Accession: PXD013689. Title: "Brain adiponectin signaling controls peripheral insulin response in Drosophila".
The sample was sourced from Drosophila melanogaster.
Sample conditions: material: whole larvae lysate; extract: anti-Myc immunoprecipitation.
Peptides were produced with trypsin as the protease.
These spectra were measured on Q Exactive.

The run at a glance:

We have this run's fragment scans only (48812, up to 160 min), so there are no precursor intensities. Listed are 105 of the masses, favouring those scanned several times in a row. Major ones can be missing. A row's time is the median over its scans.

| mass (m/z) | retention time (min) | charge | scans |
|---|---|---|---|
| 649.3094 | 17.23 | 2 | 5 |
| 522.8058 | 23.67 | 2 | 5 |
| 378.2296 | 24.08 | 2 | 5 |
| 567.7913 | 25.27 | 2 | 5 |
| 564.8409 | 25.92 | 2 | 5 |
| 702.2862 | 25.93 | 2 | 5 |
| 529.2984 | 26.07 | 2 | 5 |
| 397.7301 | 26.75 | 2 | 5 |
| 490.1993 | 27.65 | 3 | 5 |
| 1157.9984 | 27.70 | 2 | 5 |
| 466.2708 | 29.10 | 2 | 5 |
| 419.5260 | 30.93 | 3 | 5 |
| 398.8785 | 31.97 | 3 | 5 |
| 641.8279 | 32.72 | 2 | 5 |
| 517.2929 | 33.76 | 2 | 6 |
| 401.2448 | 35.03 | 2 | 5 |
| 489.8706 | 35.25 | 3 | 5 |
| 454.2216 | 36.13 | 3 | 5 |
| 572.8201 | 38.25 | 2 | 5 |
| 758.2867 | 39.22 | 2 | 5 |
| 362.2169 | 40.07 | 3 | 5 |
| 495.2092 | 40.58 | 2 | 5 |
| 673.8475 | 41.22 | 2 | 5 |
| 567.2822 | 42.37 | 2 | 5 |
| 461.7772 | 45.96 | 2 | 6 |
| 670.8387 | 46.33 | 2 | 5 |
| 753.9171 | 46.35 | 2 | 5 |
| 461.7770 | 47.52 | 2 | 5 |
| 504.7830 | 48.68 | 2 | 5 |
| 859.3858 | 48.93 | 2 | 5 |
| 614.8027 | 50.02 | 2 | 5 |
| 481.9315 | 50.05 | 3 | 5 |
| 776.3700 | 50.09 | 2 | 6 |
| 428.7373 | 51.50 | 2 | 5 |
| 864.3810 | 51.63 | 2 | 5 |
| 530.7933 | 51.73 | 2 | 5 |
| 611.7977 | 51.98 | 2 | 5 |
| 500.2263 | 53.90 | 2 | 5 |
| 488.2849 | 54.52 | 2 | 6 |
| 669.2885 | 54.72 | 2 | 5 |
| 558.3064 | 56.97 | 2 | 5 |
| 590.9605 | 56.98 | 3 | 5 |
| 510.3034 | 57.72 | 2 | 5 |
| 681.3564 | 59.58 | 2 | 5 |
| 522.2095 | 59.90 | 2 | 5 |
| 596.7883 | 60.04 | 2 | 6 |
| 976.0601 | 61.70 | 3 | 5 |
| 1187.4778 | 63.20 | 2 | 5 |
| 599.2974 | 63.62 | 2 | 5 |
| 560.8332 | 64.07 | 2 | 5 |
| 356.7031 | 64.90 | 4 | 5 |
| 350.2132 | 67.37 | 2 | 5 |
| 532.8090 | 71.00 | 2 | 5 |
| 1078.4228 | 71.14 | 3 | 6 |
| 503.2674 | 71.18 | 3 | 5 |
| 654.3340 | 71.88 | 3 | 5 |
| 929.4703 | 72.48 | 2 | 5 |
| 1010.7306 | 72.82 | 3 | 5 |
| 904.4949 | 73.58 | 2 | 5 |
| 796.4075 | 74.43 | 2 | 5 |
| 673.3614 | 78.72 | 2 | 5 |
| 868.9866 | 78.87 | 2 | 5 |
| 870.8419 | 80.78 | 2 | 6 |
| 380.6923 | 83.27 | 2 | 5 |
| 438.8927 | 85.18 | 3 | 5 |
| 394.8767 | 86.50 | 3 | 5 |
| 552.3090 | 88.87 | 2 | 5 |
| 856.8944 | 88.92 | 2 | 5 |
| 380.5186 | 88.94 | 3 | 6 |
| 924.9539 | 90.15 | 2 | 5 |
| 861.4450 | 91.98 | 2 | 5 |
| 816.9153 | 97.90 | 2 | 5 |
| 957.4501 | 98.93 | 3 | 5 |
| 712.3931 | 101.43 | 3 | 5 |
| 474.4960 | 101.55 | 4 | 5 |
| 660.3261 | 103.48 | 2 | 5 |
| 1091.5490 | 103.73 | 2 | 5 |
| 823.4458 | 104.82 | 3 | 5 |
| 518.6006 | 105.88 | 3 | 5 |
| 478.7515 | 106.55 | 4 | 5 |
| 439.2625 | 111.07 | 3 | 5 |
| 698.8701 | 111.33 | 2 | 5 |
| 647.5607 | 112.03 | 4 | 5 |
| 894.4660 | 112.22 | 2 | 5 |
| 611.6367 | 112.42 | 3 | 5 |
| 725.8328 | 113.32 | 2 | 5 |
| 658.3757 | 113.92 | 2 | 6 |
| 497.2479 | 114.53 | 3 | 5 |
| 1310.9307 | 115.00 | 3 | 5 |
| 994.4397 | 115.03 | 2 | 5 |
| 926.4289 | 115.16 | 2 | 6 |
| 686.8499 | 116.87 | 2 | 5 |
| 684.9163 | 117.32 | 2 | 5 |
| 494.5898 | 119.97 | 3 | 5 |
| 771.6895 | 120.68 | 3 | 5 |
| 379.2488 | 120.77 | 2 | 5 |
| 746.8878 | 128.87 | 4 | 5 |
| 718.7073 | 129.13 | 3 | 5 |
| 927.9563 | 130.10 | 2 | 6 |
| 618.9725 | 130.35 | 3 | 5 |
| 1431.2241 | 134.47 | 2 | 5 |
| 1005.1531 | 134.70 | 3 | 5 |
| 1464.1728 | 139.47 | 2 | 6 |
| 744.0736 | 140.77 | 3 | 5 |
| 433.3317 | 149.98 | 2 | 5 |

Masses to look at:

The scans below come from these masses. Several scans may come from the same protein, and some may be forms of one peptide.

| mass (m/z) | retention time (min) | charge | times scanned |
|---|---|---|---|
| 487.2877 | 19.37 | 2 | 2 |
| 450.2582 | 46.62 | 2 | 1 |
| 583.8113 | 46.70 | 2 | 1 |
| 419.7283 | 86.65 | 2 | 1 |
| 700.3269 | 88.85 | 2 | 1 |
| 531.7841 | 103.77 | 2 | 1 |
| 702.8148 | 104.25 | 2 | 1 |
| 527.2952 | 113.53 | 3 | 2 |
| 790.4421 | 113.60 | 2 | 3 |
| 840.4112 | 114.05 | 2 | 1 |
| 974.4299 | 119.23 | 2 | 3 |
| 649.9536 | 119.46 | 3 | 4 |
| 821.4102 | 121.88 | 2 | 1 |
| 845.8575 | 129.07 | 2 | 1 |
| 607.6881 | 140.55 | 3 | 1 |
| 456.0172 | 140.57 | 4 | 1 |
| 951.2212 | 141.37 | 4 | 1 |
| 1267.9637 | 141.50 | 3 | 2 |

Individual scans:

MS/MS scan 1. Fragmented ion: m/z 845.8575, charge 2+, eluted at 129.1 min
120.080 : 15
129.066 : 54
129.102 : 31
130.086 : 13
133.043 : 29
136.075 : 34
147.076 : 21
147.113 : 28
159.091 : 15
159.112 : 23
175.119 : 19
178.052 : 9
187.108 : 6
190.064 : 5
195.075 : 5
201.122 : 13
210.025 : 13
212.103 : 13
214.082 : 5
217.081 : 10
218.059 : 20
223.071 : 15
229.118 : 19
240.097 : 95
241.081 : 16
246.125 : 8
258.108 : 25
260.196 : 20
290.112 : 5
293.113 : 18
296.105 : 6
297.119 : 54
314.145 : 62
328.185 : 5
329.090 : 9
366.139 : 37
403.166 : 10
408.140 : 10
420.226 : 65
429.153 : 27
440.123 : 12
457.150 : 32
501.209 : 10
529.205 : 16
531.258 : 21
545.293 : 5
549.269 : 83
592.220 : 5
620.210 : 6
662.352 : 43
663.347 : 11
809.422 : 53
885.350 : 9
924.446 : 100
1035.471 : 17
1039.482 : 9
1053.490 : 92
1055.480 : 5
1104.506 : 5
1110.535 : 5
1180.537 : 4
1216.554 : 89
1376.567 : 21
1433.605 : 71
Top hit: EQGC(+57.02)YEDFIEC(+57.02)LK (99%)
From: Myosin light chain alkali (Mlc1, P06742)
Ions assigned:
immonium F	120.08
y1-H2O	129.10
y1-NH3	130.09
immonium C(cam)	133.04
immonium Y	136.08
y1	147.11
GC(+57.02)-CO internal	190.06
GC(+57.02) internal	218.06
b2-H2O	240.10
b2-NH3	241.08
b2	258.11
y2	260.20
YE internal	293.11
b3-H2O	297.12
IEC(+57.02) internal	403.17
YED internal	408.14
y3	420.23
b4-H2O	457.15
y4-H2O	531.26
y4	549.27
b5-H2O	620.21
y5	662.35
y6	809.42
y7	924.45
y8-H2O	1035.47
y8	1053.49
y9	1216.55
y11	1433.61

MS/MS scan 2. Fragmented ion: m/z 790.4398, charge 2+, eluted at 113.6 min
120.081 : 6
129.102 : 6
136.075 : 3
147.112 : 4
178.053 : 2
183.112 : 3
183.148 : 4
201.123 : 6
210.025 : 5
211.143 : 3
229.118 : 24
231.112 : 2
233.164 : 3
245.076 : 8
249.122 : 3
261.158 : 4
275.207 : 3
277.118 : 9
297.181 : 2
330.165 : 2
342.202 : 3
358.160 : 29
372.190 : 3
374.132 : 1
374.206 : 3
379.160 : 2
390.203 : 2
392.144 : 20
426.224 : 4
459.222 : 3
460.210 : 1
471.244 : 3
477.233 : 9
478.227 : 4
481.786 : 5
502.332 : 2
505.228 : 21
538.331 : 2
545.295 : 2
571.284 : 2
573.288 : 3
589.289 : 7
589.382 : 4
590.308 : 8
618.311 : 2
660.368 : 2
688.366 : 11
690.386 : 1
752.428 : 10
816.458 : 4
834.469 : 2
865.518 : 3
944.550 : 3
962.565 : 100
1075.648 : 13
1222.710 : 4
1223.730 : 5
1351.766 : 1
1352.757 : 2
Top hit: LDEFLPIYSQVKK (99%)
From: Myosin light chain alkali (Mlc1, P06742)
Ions assigned:
immonium F	120.08
y1-H2O	129.10
immonium Y	136.08
y1	147.11
LP-CO internal	183.15
a2	201.12
LP internal	211.14
b2	229.12
FL-CO internal	233.16
DE internal	245.08
EF-CO internal	249.12
FL internal	261.16
y2	275.21
EF internal	277.12
a3	330.17
b3	358.16
EFL-H2O internal	372.19
DEF-H2O internal	374.13
PIY internal	374.21
YSQ internal	379.16
EFL internal	390.20
DEF internal	392.14
a4	477.23
YSQV internal	478.23
y8 2+	481.79
y4	502.33
b4	505.23
y9 2+	538.33
b5	618.31
PIYSQV internal	688.37
y6	752.43
y7	865.52
y8-H2O	944.55
y8	962.57
y9	1075.65
y10	1222.71
y11	1351.77

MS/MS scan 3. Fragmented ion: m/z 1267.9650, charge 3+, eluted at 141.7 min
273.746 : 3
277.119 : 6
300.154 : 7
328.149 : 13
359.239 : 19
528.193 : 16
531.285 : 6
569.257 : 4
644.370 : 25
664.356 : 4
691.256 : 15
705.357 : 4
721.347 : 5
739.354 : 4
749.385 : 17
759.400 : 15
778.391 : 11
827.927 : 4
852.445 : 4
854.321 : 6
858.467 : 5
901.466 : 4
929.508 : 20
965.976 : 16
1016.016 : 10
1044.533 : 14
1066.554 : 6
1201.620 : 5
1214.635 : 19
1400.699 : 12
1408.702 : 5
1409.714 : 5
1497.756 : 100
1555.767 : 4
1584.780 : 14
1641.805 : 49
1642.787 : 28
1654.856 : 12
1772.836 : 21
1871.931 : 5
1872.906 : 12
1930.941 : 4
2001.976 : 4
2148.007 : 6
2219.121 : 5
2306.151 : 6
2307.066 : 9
Top hit: (+42.01)-ADVPKREVENVEFVFEVMGSPGEGIDAVDLGDALR (99%)
From: Myosin light chain alkali (Mlc1, P06742)
Ions assigned:
EF internal	277.12
a3	300.15
b3	328.15
y3	359.24
y5	531.29
PGEGID internal	569.26
y6	644.37
y15 2+	749.39
y7	759.40
b13 2+	778.39
b14 2+	827.93
y8	858.47
b15 2+	901.47
y9	929.51
b16 2+	965.98
y10	1044.53
b9	1066.55
y12	1214.64
y14	1400.70
b12	1408.70
b12 M+1	1409.71
y15	1497.76
b13	1555.77
y16	1584.78
y17	1641.81
b14	1654.86
y18	1772.84
y19	1871.93
b16	1930.94
y21	2148.01

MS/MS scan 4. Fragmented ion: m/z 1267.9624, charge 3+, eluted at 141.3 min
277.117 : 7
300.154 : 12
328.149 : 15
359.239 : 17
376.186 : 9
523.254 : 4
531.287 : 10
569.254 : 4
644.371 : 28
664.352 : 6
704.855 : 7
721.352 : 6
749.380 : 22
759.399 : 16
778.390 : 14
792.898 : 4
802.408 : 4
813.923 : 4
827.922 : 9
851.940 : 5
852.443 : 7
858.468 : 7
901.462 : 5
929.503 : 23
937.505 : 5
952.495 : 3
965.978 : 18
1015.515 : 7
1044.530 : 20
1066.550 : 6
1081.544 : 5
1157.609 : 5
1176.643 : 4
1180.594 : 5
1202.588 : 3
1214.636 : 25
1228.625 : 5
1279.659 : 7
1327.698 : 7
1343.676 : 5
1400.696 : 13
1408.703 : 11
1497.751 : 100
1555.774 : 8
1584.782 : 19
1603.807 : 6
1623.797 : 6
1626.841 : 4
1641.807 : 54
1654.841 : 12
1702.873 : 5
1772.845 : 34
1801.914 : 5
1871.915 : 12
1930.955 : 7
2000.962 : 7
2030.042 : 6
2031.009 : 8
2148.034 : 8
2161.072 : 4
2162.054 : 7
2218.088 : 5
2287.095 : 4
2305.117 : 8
Same precursor as scan 3 and at about the same time. The peaks in common include that scan's y14, y15, y15 2+, y16, y17, y18, y19 and y21.
Top hit: (+42.01)-ADVPKREVENVEFVFEVMGSPGEGIDAVDLGDALR (99%)
From: Myosin light chain alkali (Mlc1, P06742)
Ions assigned:
EF internal	277.12
a3	300.15
b3	328.15
y3	359.24
VEF internal	376.19
EFVF internal	523.25
y5	531.29
PGEGID internal	569.25
y6	644.37
b12 2+	704.86
y15 2+	749.38
y7	759.40
b13 2+	778.39
y16 2+	792.90
b14 2+	827.92
y8	858.47
b15 2+	901.46
y9	929.50
b8	937.51
b16 2+	965.98
b17 2+	1015.52
y10	1044.53
b9	1066.55
y11	1157.61
b10	1180.59
y12	1214.64
b11	1279.66
y13	1343.68
y14	1400.70
b12	1408.70
y15	1497.75
b13	1555.77
y16	1584.78
y17-H2O	1623.80
a14	1626.84
y17	1641.81
b14	1654.84
y18	1772.85
b15	1801.91
y19	1871.92
b16	1930.96
y20	2000.96
y21	2148.03
b18	2161.07
b19	2218.09
b20-H2O	2287.10
b20	2305.12

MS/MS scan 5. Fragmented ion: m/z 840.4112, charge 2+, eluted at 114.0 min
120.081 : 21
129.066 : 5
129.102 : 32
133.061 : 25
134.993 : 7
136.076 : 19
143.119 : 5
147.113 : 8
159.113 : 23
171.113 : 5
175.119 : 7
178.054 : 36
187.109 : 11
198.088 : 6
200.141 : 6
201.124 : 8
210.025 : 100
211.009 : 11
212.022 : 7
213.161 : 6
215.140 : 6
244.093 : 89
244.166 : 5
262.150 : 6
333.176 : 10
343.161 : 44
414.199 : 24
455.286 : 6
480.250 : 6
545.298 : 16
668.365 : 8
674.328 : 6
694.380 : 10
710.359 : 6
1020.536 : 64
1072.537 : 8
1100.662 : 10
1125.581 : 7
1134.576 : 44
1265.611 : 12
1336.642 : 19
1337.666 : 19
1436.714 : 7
Top hit: N(+0.98)QVAM(+15.99)NPKNSVFDAK (45%); else N(+0.98)QVAMNP(+15.99)KNSVFDAK (10%); else NQ(+0.98)VAM(+15.99)NPKNSVFDAK (5%)
From: Heat shock protein 68 (Hsp68, O97125), if the peptide is right
Ions assigned for the leading candidate:
immonium F	120.08
y1-H2O	129.10
y1	147.11
y2-H2O	200.14
y2-NH3	201.12
b2	244.09
y3	333.18
b3	343.16
b4	414.20
y4	480.25
b12 2+	674.33
y13-NH3 2+	710.36
y12	1337.67
y13	1436.71

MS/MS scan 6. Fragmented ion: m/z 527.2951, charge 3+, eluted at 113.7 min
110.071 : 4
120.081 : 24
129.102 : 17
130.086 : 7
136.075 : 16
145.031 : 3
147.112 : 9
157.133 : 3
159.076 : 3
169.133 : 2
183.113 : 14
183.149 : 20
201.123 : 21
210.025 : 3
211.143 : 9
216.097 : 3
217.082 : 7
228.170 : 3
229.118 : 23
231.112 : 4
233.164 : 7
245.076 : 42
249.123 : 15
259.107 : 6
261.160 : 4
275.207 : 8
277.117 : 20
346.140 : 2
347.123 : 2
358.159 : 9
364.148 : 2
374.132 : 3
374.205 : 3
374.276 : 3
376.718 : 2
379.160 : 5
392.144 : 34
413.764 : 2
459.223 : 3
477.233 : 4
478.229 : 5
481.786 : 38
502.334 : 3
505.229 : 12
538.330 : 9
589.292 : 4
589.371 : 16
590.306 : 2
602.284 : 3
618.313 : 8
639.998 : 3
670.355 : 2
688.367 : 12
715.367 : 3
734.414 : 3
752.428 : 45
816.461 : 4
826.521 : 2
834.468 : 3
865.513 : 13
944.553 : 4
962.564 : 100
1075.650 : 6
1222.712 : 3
The same neutral mass as scan 2, in a different charge state and at about the same time. The peaks in common include scan 2's y4, y6, y7, y8, y8 2+, y9, y9 2+ and y10.
Top hit: LDEFLPIYSQVKK (99%)
From: Myosin light chain alkali (Mlc1, P06742)
Ions assigned:
immonium F	120.08
y1-H2O	129.10
y1-NH3	130.09
immonium Y	136.08
y1	147.11
LP-CO internal	183.15
a2	201.12
LP internal	211.14
SQ internal	216.10
DE-CO internal	217.08
VK internal	228.17
b2	229.12
FL-CO internal	233.16
DE internal	245.08
EF-CO internal	249.12
EF-H2O internal	259.11
FL internal	261.16
y2	275.21
EF internal	277.12
b3	358.16
DEF-H2O internal	374.13
PIY internal	374.21
y3	374.28
y6 2+	376.72
YSQ internal	379.16
DEF internal	392.14
a4	477.23
YSQV internal	478.23
y8 2+	481.79
y4	502.33
b4	505.23
y9 2+	538.33
y5	589.37
b5	618.31
PIYSQV internal	688.37
b6	715.37
y6-H2O	734.41
y6	752.43
y7	865.51
y8-H2O	944.55
y8	962.56
y9	1075.65
y10	1222.71

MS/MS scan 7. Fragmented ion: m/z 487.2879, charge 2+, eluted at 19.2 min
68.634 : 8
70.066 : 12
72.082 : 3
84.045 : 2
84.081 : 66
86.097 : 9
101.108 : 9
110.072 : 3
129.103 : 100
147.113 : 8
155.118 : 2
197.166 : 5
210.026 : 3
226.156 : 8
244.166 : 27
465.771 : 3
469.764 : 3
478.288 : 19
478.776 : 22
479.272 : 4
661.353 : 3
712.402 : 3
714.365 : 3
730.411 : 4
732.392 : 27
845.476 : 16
Top hit: KLASSAATPK (99%)
From: LD23875p (Dmel\CG10565, Q9VP77)
Ions assigned:
immonium P	70.07
immonium K-NH3	84.08
immonium L/I	86.10
a1	101.11
y1-H2O	129.10
y1	147.11
y2-H2O	226.16
y2	244.17
prec-H2O 2+	478.29
prec-NH3 2+	478.78
y7	661.35
b8-H2O	712.40
b8	730.41
y8	732.39
y9	845.48

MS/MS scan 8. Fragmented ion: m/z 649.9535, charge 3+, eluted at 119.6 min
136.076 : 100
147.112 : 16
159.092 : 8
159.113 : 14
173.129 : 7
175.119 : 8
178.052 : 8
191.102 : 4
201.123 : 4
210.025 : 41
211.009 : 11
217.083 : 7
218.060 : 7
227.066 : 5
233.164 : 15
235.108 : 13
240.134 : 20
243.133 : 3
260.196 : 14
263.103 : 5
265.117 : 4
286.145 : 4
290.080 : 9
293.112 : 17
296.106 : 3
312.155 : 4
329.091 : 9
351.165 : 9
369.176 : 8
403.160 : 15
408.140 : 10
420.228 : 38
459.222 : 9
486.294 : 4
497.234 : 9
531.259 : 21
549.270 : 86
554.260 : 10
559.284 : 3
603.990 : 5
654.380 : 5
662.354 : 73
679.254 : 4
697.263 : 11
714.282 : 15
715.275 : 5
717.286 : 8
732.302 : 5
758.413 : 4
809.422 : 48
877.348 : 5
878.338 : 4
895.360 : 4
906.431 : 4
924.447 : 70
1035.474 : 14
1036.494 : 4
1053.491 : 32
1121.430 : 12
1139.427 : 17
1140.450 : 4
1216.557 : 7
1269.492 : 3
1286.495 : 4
Compared with scan 1, the neutral mass is about 257.14 Da heavier. The peaks in common include scan 1's y2, y3, y4, y5, y6, y7, y8 and y9.
Top hit: EKEQGC(+57.02)YEDFIEC(+57.02)LK (99%)
From: Myosin light chain alkali (Mlc1, P06742)
Ions assigned:
immonium Y	136.08
y1	147.11
GC(+57.02) internal	218.06
DF-CO internal	235.11
b2-H2O	240.13
IE internal	243.13
y2	260.20
DF internal	263.10
YE-CO internal	265.12
EC(+57.02) internal	290.08
YE internal	293.11
b3-H2O	369.18
YED internal	408.14
y3	420.23
b4-H2O	497.23
y4-H2O	531.26
y4	549.27
b5-H2O	554.26
y5	662.35
b6-H2O	714.28
b6-NH3	715.28
b6	732.30
y6	809.42
b7-H2O	877.35
b7-NH3	878.34
b7	895.36
y7-H2O	906.43
y7	924.45
y8-H2O	1035.47
y8	1053.49
b9	1139.43
y9	1216.56
b10	1286.50

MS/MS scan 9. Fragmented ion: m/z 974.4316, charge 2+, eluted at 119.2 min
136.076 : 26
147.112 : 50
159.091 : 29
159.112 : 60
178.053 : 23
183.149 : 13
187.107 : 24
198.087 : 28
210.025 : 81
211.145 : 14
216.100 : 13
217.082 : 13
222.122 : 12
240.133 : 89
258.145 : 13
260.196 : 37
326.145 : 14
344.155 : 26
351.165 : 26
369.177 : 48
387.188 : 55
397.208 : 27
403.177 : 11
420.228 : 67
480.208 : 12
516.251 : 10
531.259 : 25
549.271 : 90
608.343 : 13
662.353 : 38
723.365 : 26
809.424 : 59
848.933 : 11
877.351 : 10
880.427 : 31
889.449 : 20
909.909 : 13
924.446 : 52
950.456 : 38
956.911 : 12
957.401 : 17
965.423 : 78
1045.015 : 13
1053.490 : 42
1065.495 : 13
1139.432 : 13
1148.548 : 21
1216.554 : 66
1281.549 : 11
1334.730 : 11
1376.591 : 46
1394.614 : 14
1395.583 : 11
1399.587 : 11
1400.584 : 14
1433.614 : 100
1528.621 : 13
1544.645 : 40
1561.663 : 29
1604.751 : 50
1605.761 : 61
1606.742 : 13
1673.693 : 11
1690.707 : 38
Same neutral mass as scan 8, at another charge and at about the same time. Recurring here: that scan's y2, y3, y4, y5, y6, y7, y8 and y9.
Top hit: EKEQGC(+57.02)YEDFIEC(+57.02)LK (99%)
From: Myosin light chain alkali (Mlc1, P06742)
Ions assigned:
immonium Y	136.08
y1	147.11
b2-H2O	240.13
b2	258.15
y2	260.20
b3-H2O	369.18
b3	387.19
y3	420.23
IEC(+57.02)L internal	516.25
y4-H2O	531.26
y4	549.27
y5	662.35
y6	809.42
b7-H2O	877.35
y14 2+	909.91
y7	924.45
prec-H2O 2+	965.42
y8	1053.49
b9	1139.43
y9	1216.55
y10	1376.59
b11	1399.59
b11 M+1	1400.58
y11	1433.61
b12	1528.62
y12-NH3	1544.65
y12	1561.66
y13-NH3	1673.69
y13	1690.71

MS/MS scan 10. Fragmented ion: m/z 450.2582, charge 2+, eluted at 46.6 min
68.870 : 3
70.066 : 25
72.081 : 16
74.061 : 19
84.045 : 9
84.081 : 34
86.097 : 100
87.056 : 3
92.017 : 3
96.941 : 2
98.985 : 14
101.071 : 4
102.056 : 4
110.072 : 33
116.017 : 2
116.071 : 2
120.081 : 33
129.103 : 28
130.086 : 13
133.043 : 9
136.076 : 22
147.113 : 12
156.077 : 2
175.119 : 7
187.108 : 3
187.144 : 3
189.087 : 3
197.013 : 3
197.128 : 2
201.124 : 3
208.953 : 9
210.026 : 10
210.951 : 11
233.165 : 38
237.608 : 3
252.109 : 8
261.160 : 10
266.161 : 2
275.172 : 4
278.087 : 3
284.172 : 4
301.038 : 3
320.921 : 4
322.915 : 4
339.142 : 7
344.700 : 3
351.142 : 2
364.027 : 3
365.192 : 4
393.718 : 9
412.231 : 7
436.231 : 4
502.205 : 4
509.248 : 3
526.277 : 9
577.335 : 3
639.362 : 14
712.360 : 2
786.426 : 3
Top hit: LFINHAGK (99%)
From: UDP-glycosyltransferase family 37 member A2 (Ugt37A2, Q9VG30)
Ions assigned:
immonium K-NH3	84.08
immonium L/I	86.10
immonium N	87.06
immonium H	110.07
immonium F	120.08
y1-H2O	129.10
y1-NH3	130.09
y1	147.11
y2-NH3	187.11
a2	233.17
NH internal	252.11
b2	261.16
y3	275.17
INH internal	365.19
y7 2+	393.72
y4	412.23
INHA internal	436.23
y5-NH3	509.25
y5	526.28
y6	639.36
y7	786.43

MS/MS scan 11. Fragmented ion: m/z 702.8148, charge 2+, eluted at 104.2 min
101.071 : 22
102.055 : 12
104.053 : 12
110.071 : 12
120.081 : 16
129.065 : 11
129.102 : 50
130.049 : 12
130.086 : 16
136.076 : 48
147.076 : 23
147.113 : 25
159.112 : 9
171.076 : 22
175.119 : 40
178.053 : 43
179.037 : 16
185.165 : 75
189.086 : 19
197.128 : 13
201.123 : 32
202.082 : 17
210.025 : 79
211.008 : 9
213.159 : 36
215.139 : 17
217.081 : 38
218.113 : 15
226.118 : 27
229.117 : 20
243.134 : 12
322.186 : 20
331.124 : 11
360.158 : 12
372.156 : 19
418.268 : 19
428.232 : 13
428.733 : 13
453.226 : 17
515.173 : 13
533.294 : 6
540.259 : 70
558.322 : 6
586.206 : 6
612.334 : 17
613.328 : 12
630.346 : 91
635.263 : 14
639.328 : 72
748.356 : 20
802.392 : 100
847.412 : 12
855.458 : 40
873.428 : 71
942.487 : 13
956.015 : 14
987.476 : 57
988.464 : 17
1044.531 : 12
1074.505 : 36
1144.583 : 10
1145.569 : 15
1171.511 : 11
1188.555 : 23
Top hit: TDNSNAYVSMFR (99%)
From: a variant or close relative of UDP-glycosyltransferase family 37 member A2 (Ugt37A2, Q9VG30)
Ions assigned:
immonium M	104.05
immonium F	120.08
immonium Y	136.08
y1	175.12
a2	189.09
NS internal	202.08
b2	217.08
y2	322.19
b3	331.12
y3	453.23
b5-NH3	515.17
y4	540.26
b6-NH3	586.21
y5	639.33
y6	802.39
y7	873.43
y8	987.48
y9	1074.51
y10-NH3	1171.51
y10	1188.56

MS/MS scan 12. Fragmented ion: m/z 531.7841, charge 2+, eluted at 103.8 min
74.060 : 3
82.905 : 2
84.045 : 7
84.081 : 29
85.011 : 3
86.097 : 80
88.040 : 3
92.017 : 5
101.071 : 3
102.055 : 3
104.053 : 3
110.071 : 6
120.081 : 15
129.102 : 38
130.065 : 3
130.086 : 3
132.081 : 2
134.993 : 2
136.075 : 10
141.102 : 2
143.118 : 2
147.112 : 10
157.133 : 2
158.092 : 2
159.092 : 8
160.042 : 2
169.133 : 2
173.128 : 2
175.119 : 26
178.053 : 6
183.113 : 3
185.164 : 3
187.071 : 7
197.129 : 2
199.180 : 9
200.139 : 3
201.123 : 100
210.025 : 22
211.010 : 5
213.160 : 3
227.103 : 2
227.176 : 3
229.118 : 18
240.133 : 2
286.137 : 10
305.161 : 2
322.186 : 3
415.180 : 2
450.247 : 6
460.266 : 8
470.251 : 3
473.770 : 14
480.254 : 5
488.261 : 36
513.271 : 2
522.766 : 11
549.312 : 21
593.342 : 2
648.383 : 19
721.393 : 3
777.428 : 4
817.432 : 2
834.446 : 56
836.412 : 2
Top hit: DIGEVVQFR (99%)
From: AT18503p (CG11184, Q6NN82)
Ions assigned:
immonium E-H2O	84.05
immonium L/I	86.10
a1	88.04
immonium Q	101.07
immonium E	102.06
immonium F	120.08
y1-NH3	158.09
y1	175.12
GE internal	187.07
a2	201.12
b2	229.12
b3	286.14
y2-NH3	305.16
y2	322.19
b4	415.18
y3	450.25
y4	549.31
y5	648.38
y6	777.43
y7-NH3	817.43
y7	834.45

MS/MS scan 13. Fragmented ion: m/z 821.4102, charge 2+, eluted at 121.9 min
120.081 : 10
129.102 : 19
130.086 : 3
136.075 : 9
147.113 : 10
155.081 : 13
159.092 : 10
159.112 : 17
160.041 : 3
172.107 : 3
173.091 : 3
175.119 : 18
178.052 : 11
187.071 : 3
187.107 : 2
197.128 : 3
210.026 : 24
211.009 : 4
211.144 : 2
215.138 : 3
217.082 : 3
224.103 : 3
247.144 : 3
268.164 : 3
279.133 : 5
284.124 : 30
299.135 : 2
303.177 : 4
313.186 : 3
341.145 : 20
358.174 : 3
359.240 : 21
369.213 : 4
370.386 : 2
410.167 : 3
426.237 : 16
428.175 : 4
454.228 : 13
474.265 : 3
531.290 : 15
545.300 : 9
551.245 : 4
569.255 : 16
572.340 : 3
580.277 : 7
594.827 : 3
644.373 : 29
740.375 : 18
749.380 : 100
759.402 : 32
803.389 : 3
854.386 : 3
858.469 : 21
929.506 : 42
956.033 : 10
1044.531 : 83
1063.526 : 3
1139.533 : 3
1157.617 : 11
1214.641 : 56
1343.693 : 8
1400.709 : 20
Relative to scan 4, the neutral mass is about 2160.06 Da lighter. Shared peaks include that scan's y8, y9, y10, y11, y12, y13, y14 and y15 2+.
Top hit: GSPGEGIDAVDLGDALR (99%)
From: Myosin light chain alkali (Mlc1, P06742)
Ions assigned:
PG internal	155.08
y1	175.12
GE internal	187.07
b3-H2O	224.10
PGE internal	284.12
b4	299.14
PGEG internal	341.15
y3	359.24
b5-H2O	410.17
b5	428.18
PGEGI internal	454.23
y4	474.27
y5	531.29
PGEGID internal	569.26
b7-H2O	580.28
y6	644.37
y15-H2O 2+	740.38
y15 2+	749.38
y7	759.40
y8	858.47
y9	929.51
y10	1044.53
y11	1157.62
y12	1214.64
y13	1343.69
y14	1400.71

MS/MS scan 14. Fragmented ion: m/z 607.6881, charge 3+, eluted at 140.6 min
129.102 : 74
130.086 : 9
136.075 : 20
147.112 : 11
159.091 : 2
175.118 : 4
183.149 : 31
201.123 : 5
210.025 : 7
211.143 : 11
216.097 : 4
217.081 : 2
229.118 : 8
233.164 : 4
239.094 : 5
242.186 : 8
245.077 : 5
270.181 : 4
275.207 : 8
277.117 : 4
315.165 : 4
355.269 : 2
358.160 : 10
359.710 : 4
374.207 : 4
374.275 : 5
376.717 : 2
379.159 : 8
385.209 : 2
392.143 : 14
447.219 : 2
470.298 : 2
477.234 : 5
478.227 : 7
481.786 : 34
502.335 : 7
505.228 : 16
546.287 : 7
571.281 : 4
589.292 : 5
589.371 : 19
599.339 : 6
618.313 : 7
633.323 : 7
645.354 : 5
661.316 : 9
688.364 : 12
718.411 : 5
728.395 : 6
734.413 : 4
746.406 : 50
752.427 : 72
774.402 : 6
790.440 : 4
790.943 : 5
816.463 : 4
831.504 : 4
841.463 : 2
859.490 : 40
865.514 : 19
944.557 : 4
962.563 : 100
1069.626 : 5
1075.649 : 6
Compared with scan 2, this peptide measures about 241.18 Da heavier. The peaks in common include scan 2's y1, y2, y4, y6, y7, y8, y8 2+ and y9. Moved by the same mass: that scan's b2 to 470.30 (b4 here), b3 to 599.34 (b5 here), b4 to 746.41 (b6 here), b5 to 859.49 (b7 here).
Top hit: IKLDEFLPIYSQVKK (99%)
From: Myosin light chain alkali (Mlc1, P06742)
Ions assigned:
y1-H2O	129.10
y1-NH3	130.09
immonium Y	136.08
y1	147.11
LP-CO internal	183.15
LD-CO internal	201.12
LP internal	211.14
SQ internal	216.10
DE-CO internal	217.08
LD internal	229.12
b2	242.19
DE internal	245.08
y2	275.21
EF internal	277.12
SQV internal	315.17
b3	355.27
LDE internal	358.16
PIY internal	374.21
y3	374.28
y6 2+	376.72
YSQ internal	379.16
DEF internal	392.14
b4	470.30
YSQV internal	478.23
y8 2+	481.79
y4	502.34
LDEF internal	505.23
y5	589.37
b5	599.34
PIYSQV internal	688.36
a6	718.41
b6-H2O	728.40
y6-H2O	734.41
b6	746.41
y6	752.43
y13 2+	790.44
y13 2+ M+1	790.94
b7	859.49
y7	865.51
y8-H2O	944.56
y8	962.56
b9	1069.63
y9	1075.65

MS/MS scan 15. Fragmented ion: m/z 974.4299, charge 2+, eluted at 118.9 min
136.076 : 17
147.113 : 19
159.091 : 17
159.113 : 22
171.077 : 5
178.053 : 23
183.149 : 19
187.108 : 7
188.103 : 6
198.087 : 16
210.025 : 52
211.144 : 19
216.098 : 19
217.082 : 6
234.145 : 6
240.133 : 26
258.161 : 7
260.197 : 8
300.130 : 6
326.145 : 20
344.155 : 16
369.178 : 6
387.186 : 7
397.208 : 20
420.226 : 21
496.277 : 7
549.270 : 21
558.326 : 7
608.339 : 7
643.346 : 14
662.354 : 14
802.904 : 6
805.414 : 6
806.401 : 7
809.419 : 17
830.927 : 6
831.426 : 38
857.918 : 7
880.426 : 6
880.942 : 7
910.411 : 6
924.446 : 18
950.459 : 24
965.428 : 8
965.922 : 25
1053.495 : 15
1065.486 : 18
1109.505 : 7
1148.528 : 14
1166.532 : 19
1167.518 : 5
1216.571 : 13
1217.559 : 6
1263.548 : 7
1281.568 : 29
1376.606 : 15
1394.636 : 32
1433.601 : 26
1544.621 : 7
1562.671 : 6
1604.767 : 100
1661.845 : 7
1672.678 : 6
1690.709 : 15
Same precursor as scan 9 and at about the same time. Recurring here: that scan's y5, y6, y7, y8, y9, y10, y11 and y13.
Top hit: EKEQGC(+57.02)YEDFIEC(+57.02)LK (99%)
From: Myosin light chain alkali (Mlc1, P06742)
Ions assigned:
immonium Y	136.08
y1	147.11
b2-H2O	240.13
y2	260.20
b3-H2O	369.18
b3	387.19
y3	420.23
y4	549.27
y5	662.35
y6	809.42
y7	924.45
prec-H2O 2+	965.43
prec-NH3 2+	965.92
y8	1053.50
y9	1216.57
y10	1376.61
y11	1433.60
y12-NH3	1544.62
y13-H2O	1672.68
y13	1690.71

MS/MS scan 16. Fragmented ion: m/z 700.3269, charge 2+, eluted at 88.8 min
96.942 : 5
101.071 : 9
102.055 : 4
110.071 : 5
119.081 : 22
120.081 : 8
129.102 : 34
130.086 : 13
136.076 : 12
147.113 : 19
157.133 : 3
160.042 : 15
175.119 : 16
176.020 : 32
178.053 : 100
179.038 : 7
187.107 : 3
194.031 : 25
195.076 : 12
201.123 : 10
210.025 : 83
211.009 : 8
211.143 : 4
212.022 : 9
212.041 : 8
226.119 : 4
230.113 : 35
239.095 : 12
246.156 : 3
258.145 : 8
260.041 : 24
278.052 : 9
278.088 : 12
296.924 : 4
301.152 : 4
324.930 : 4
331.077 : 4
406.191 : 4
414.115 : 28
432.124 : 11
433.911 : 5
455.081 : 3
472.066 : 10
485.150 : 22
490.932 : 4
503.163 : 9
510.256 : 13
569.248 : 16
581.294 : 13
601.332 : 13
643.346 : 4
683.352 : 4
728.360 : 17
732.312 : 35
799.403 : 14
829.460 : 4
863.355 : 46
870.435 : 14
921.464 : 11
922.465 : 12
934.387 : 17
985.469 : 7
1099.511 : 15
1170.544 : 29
Top hit: TQANDAAFASFEK (99%)
From: LD23875p (Dmel\CG10565, Q9VP77)
Ions assigned:
immonium Q	101.07
immonium E	102.06
immonium F	120.08
y1-H2O	129.10
y1-NH3	130.09
y1	147.11
b2	230.11
y2-H2O	258.15
b3	301.15
y4	510.26
y5	581.29
y6	728.36
y7	799.40
y8	870.44
y9	985.47
y10	1099.51
y11	1170.54

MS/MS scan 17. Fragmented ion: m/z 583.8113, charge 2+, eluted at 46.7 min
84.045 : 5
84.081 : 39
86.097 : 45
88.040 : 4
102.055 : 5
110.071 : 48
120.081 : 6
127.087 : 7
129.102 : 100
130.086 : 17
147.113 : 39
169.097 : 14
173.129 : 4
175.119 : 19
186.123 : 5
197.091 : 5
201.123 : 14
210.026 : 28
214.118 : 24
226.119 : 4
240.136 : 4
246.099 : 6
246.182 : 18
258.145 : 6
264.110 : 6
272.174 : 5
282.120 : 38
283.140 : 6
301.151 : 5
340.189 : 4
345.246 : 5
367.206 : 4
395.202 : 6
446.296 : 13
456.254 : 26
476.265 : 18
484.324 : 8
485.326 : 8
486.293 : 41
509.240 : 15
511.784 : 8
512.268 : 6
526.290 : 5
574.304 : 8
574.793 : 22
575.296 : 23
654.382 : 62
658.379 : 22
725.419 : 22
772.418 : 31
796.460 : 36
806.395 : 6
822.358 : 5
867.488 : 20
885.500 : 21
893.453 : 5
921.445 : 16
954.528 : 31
Top hit: GSHINPDTVVK (99%)
From: UDP-glycosyltransferase family 37 member A2 (Ugt37A2, Q9VG30)
Ions assigned:
immonium K-NH3	84.08
immonium L/I	86.10
immonium D	88.04
immonium H	110.07
y1-H2O	129.10
y1-NH3	130.09
y1	147.11
y2	246.18
b3-H2O	264.11
b3	282.12
y3	345.25
a4	367.21
b4	395.20
y4	446.30
b5	509.24
y9 2+	511.78
PDTVV internal	512.27
prec-NH3 2+	575.30
y6	658.38
y7	772.42
b8	822.36
y8-H2O	867.49
y8	885.50
b9	921.45

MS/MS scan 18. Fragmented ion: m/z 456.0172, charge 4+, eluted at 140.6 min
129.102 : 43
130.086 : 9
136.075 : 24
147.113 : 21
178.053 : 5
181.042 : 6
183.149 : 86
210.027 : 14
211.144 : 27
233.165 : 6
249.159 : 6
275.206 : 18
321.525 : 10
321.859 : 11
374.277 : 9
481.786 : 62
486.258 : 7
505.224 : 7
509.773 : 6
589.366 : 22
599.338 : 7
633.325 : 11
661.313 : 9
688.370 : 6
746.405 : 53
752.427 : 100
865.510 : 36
Same neutral mass as scan 14, at another charge and at about the same time. The peaks in common include that scan's b6, y1, y2, y3, y5, y6, y7 and y8 2+.
Top hit: IKLDEFLPIYSQVKK (99%)
From: Myosin light chain alkali (Mlc1, P06742)
Ions assigned:
y1-H2O	129.10
y1-NH3	130.09
immonium Y	136.08
y1	147.11
LP-CO internal	183.15
LP internal	211.14
y2	275.21
y8 3+	321.53
y8 3+ M+1	321.86
y3	374.28
y8 2+	481.79
KLDE internal	486.26
LDEF internal	505.22
y5	589.37
b5	599.34
b6	746.41
y6	752.43
y7	865.51

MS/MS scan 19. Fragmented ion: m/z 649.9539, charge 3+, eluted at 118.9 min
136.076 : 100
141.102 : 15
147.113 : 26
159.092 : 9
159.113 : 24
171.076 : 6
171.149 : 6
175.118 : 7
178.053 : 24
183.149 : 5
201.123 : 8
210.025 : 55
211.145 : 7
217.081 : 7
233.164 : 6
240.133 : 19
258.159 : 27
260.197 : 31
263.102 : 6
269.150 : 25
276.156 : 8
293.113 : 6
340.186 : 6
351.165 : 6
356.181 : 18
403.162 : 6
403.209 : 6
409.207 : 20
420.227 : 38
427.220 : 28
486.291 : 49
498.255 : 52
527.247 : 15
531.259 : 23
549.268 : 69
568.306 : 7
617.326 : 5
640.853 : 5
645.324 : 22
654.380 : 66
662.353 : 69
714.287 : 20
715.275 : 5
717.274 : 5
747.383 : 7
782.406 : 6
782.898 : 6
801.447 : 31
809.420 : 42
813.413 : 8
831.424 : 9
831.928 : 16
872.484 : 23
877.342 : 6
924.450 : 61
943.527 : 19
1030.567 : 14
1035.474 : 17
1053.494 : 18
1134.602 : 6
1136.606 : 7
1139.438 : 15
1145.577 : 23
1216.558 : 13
Same precursor as scan 8. The peaks in common include that scan's y2, y3, y4, y5, y6, y7, y8 and y9.
Top hit: EKEQGC(+57.02)YEDFIEC(+57.02)LK (99%)
From: Myosin light chain alkali (Mlc1, P06742)
Ions assigned:
immonium Y	136.08
y1	147.11
b2-H2O	240.13
y2	260.20
DF internal	263.10
YE internal	293.11
IEC(+57.02) internal	403.16
y3	420.23
y8 2+	527.25
y4-H2O	531.26
y4	549.27
y5-NH3	645.32
y5	662.35
b6-H2O	714.29
b6-NH3	715.28
y6	809.42
b7-H2O	877.34
y7	924.45
y8-H2O	1035.47
y8	1053.49
b9	1139.44
y9	1216.56

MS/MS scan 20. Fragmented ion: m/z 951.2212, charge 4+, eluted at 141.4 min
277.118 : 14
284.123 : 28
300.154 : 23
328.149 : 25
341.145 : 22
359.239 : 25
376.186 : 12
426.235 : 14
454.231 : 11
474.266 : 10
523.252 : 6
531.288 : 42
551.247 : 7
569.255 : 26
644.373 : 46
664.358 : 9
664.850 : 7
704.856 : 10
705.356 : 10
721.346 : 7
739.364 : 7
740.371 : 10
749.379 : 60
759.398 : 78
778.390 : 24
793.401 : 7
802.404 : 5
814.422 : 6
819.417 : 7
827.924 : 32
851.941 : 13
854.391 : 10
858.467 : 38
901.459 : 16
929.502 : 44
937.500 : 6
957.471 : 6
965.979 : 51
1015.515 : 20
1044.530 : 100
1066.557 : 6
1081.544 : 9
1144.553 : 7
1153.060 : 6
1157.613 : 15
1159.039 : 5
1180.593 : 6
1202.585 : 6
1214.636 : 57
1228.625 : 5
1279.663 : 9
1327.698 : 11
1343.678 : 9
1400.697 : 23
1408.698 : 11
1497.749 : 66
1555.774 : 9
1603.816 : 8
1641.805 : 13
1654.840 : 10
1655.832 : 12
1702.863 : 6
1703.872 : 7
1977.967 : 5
Same neutral mass as scan 4, in a different charge state and at about the same time. The peaks in common include that scan's y10, y11, y12, y13, y14, y15, y15 2+ and y17.
Top hit: (+42.01)-ADVPKREVENVEFVFEVMGSPGEGIDAVDLGDALR (99%)
From: Myosin light chain alkali (Mlc1, P06742)
Ions assigned:
EF internal	277.12
PGE internal	284.12
a3	300.15
b3	328.15
PGEG internal	341.15
y3	359.24
VEF internal	376.19
PGEGI internal	454.23
y4	474.27
EFVF internal	523.25
y5	531.29
PGEGID internal	569.26
y6	644.37
b12 2+	704.86
b12 2+ M+1	705.36
y15-H2O 2+	740.37
y15 2+	749.38
y7	759.40
b13 2+	778.39
b14-NH3 2+	819.42
b14 2+	827.92
y8	858.47
b15 2+	901.46
y9	929.50
b8	937.50
b16-NH3 2+	957.47
b16 2+	965.98
b17 2+	1015.52
y10	1044.53
b9	1066.56
b20-NH3 2+	1144.55
b20 2+	1153.06
y11	1157.61
b10	1180.59
y12	1214.64
b11	1279.66
y13	1343.68
y14	1400.70
b12	1408.70
y15	1497.75
b13	1555.77
y17	1641.81
b14	1654.84
b14 M+1	1655.83

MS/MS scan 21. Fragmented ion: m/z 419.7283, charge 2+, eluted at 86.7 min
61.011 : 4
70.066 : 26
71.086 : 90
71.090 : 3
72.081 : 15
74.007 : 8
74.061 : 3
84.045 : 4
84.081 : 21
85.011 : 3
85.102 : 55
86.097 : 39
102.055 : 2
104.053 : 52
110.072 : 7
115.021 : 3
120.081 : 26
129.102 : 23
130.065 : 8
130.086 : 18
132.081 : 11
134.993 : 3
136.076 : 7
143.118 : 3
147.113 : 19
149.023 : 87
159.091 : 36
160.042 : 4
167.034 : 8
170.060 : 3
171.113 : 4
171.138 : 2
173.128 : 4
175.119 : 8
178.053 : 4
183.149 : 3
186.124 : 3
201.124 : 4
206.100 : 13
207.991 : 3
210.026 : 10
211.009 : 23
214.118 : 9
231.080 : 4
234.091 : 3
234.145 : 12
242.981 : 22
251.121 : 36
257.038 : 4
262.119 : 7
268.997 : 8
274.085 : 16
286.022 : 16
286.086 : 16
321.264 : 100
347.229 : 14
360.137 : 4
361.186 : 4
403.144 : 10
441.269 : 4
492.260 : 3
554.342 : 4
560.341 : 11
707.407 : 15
Top hit: MFNVLSK (98%)
From: UDP-glycosyltransferase family 37 member A2 (Ugt37A2, Q9VG30)
Ions assigned:
immonium V	72.08
immonium K-NH3	84.08
immonium L/I	86.10
immonium M	104.05
immonium F	120.08
y1-H2O	129.10
y1-NH3	130.09
y1	147.11
y2	234.15
a2	251.12
y3	347.23
FNV internal	361.19
y5	560.34
y6	707.41

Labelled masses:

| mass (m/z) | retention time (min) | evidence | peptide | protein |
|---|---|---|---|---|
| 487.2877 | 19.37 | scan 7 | KLASSAATPK | LD23875p (Q9VP77) |
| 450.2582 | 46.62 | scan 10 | LFINHAGK | Ugt37A2 |
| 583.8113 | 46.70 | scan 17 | GSHINPDTVVK | Ugt37A2 |
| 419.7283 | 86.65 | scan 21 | MFNVLSK | Ugt37A2 |
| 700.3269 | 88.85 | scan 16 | TQANDAAFASFEK | LD23875p (Q9VP77) |
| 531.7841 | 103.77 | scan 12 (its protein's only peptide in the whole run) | DIGEVVQFR | AT18503p (Q6NN82) (rests on one peptide) |
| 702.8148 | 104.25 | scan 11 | TDNSNAYVSMFR | a variant or close relative of Ugt37A2 |
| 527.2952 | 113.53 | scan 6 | LDEFLPIYSQVKK | Mlc1 |
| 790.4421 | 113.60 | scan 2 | LDEFLPIYSQVKK | Mlc1 |
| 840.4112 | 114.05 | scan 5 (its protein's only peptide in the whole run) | N(+0.98)QVAM(+15.99)NPKNSVFDAK (only a guess) | Hsp68, if the peptide is right (rests on one peptide) |
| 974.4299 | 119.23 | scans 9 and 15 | EKEQGC(+57.02)YEDFIEC(+57.02)LK | Mlc1 |
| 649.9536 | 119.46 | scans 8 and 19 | EKEQGC(+57.02)YEDFIEC(+57.02)LK | Mlc1 |
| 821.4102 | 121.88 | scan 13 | GSPGEGIDAVDLGDALR | Mlc1 |
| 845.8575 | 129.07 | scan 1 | EQGC(+57.02)YEDFIEC(+57.02)LK | Mlc1 |
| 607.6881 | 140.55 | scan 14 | IKLDEFLPIYSQVKK | Mlc1 |
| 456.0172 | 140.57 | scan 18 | IKLDEFLPIYSQVKK | Mlc1 |
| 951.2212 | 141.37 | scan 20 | (+42.01)-ADVPKREVENVEFVFEVMGSPGEGIDAVDLGDALR | Mlc1 |
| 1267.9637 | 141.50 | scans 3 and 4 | (+42.01)-ADVPKREVENVEFVFEVMGSPGEGIDAVDLGDALR | Mlc1 |

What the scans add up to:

- Scans 1, 2, 3, 4, 6, 8, 9, 13, 14, 15, 18, 19 and 20: 6 peptides of Myosin light chain alkali (Mlc1, P06742). These scans cover residues 2-36 and 61-90 of its 155 residues.
- Scans 7 and 16: 2 peptides of LD23875p (Dmel\CG10565, Q9VP77). These scans cover residues 415-424 and 500-512 of its 646 residues.
- Scans 10, 11, 17 and 21: 4 peptides of UDP-glycosyltransferase family 37 member A2 (Ugt37A2, Q9VG30) or of its close relatives.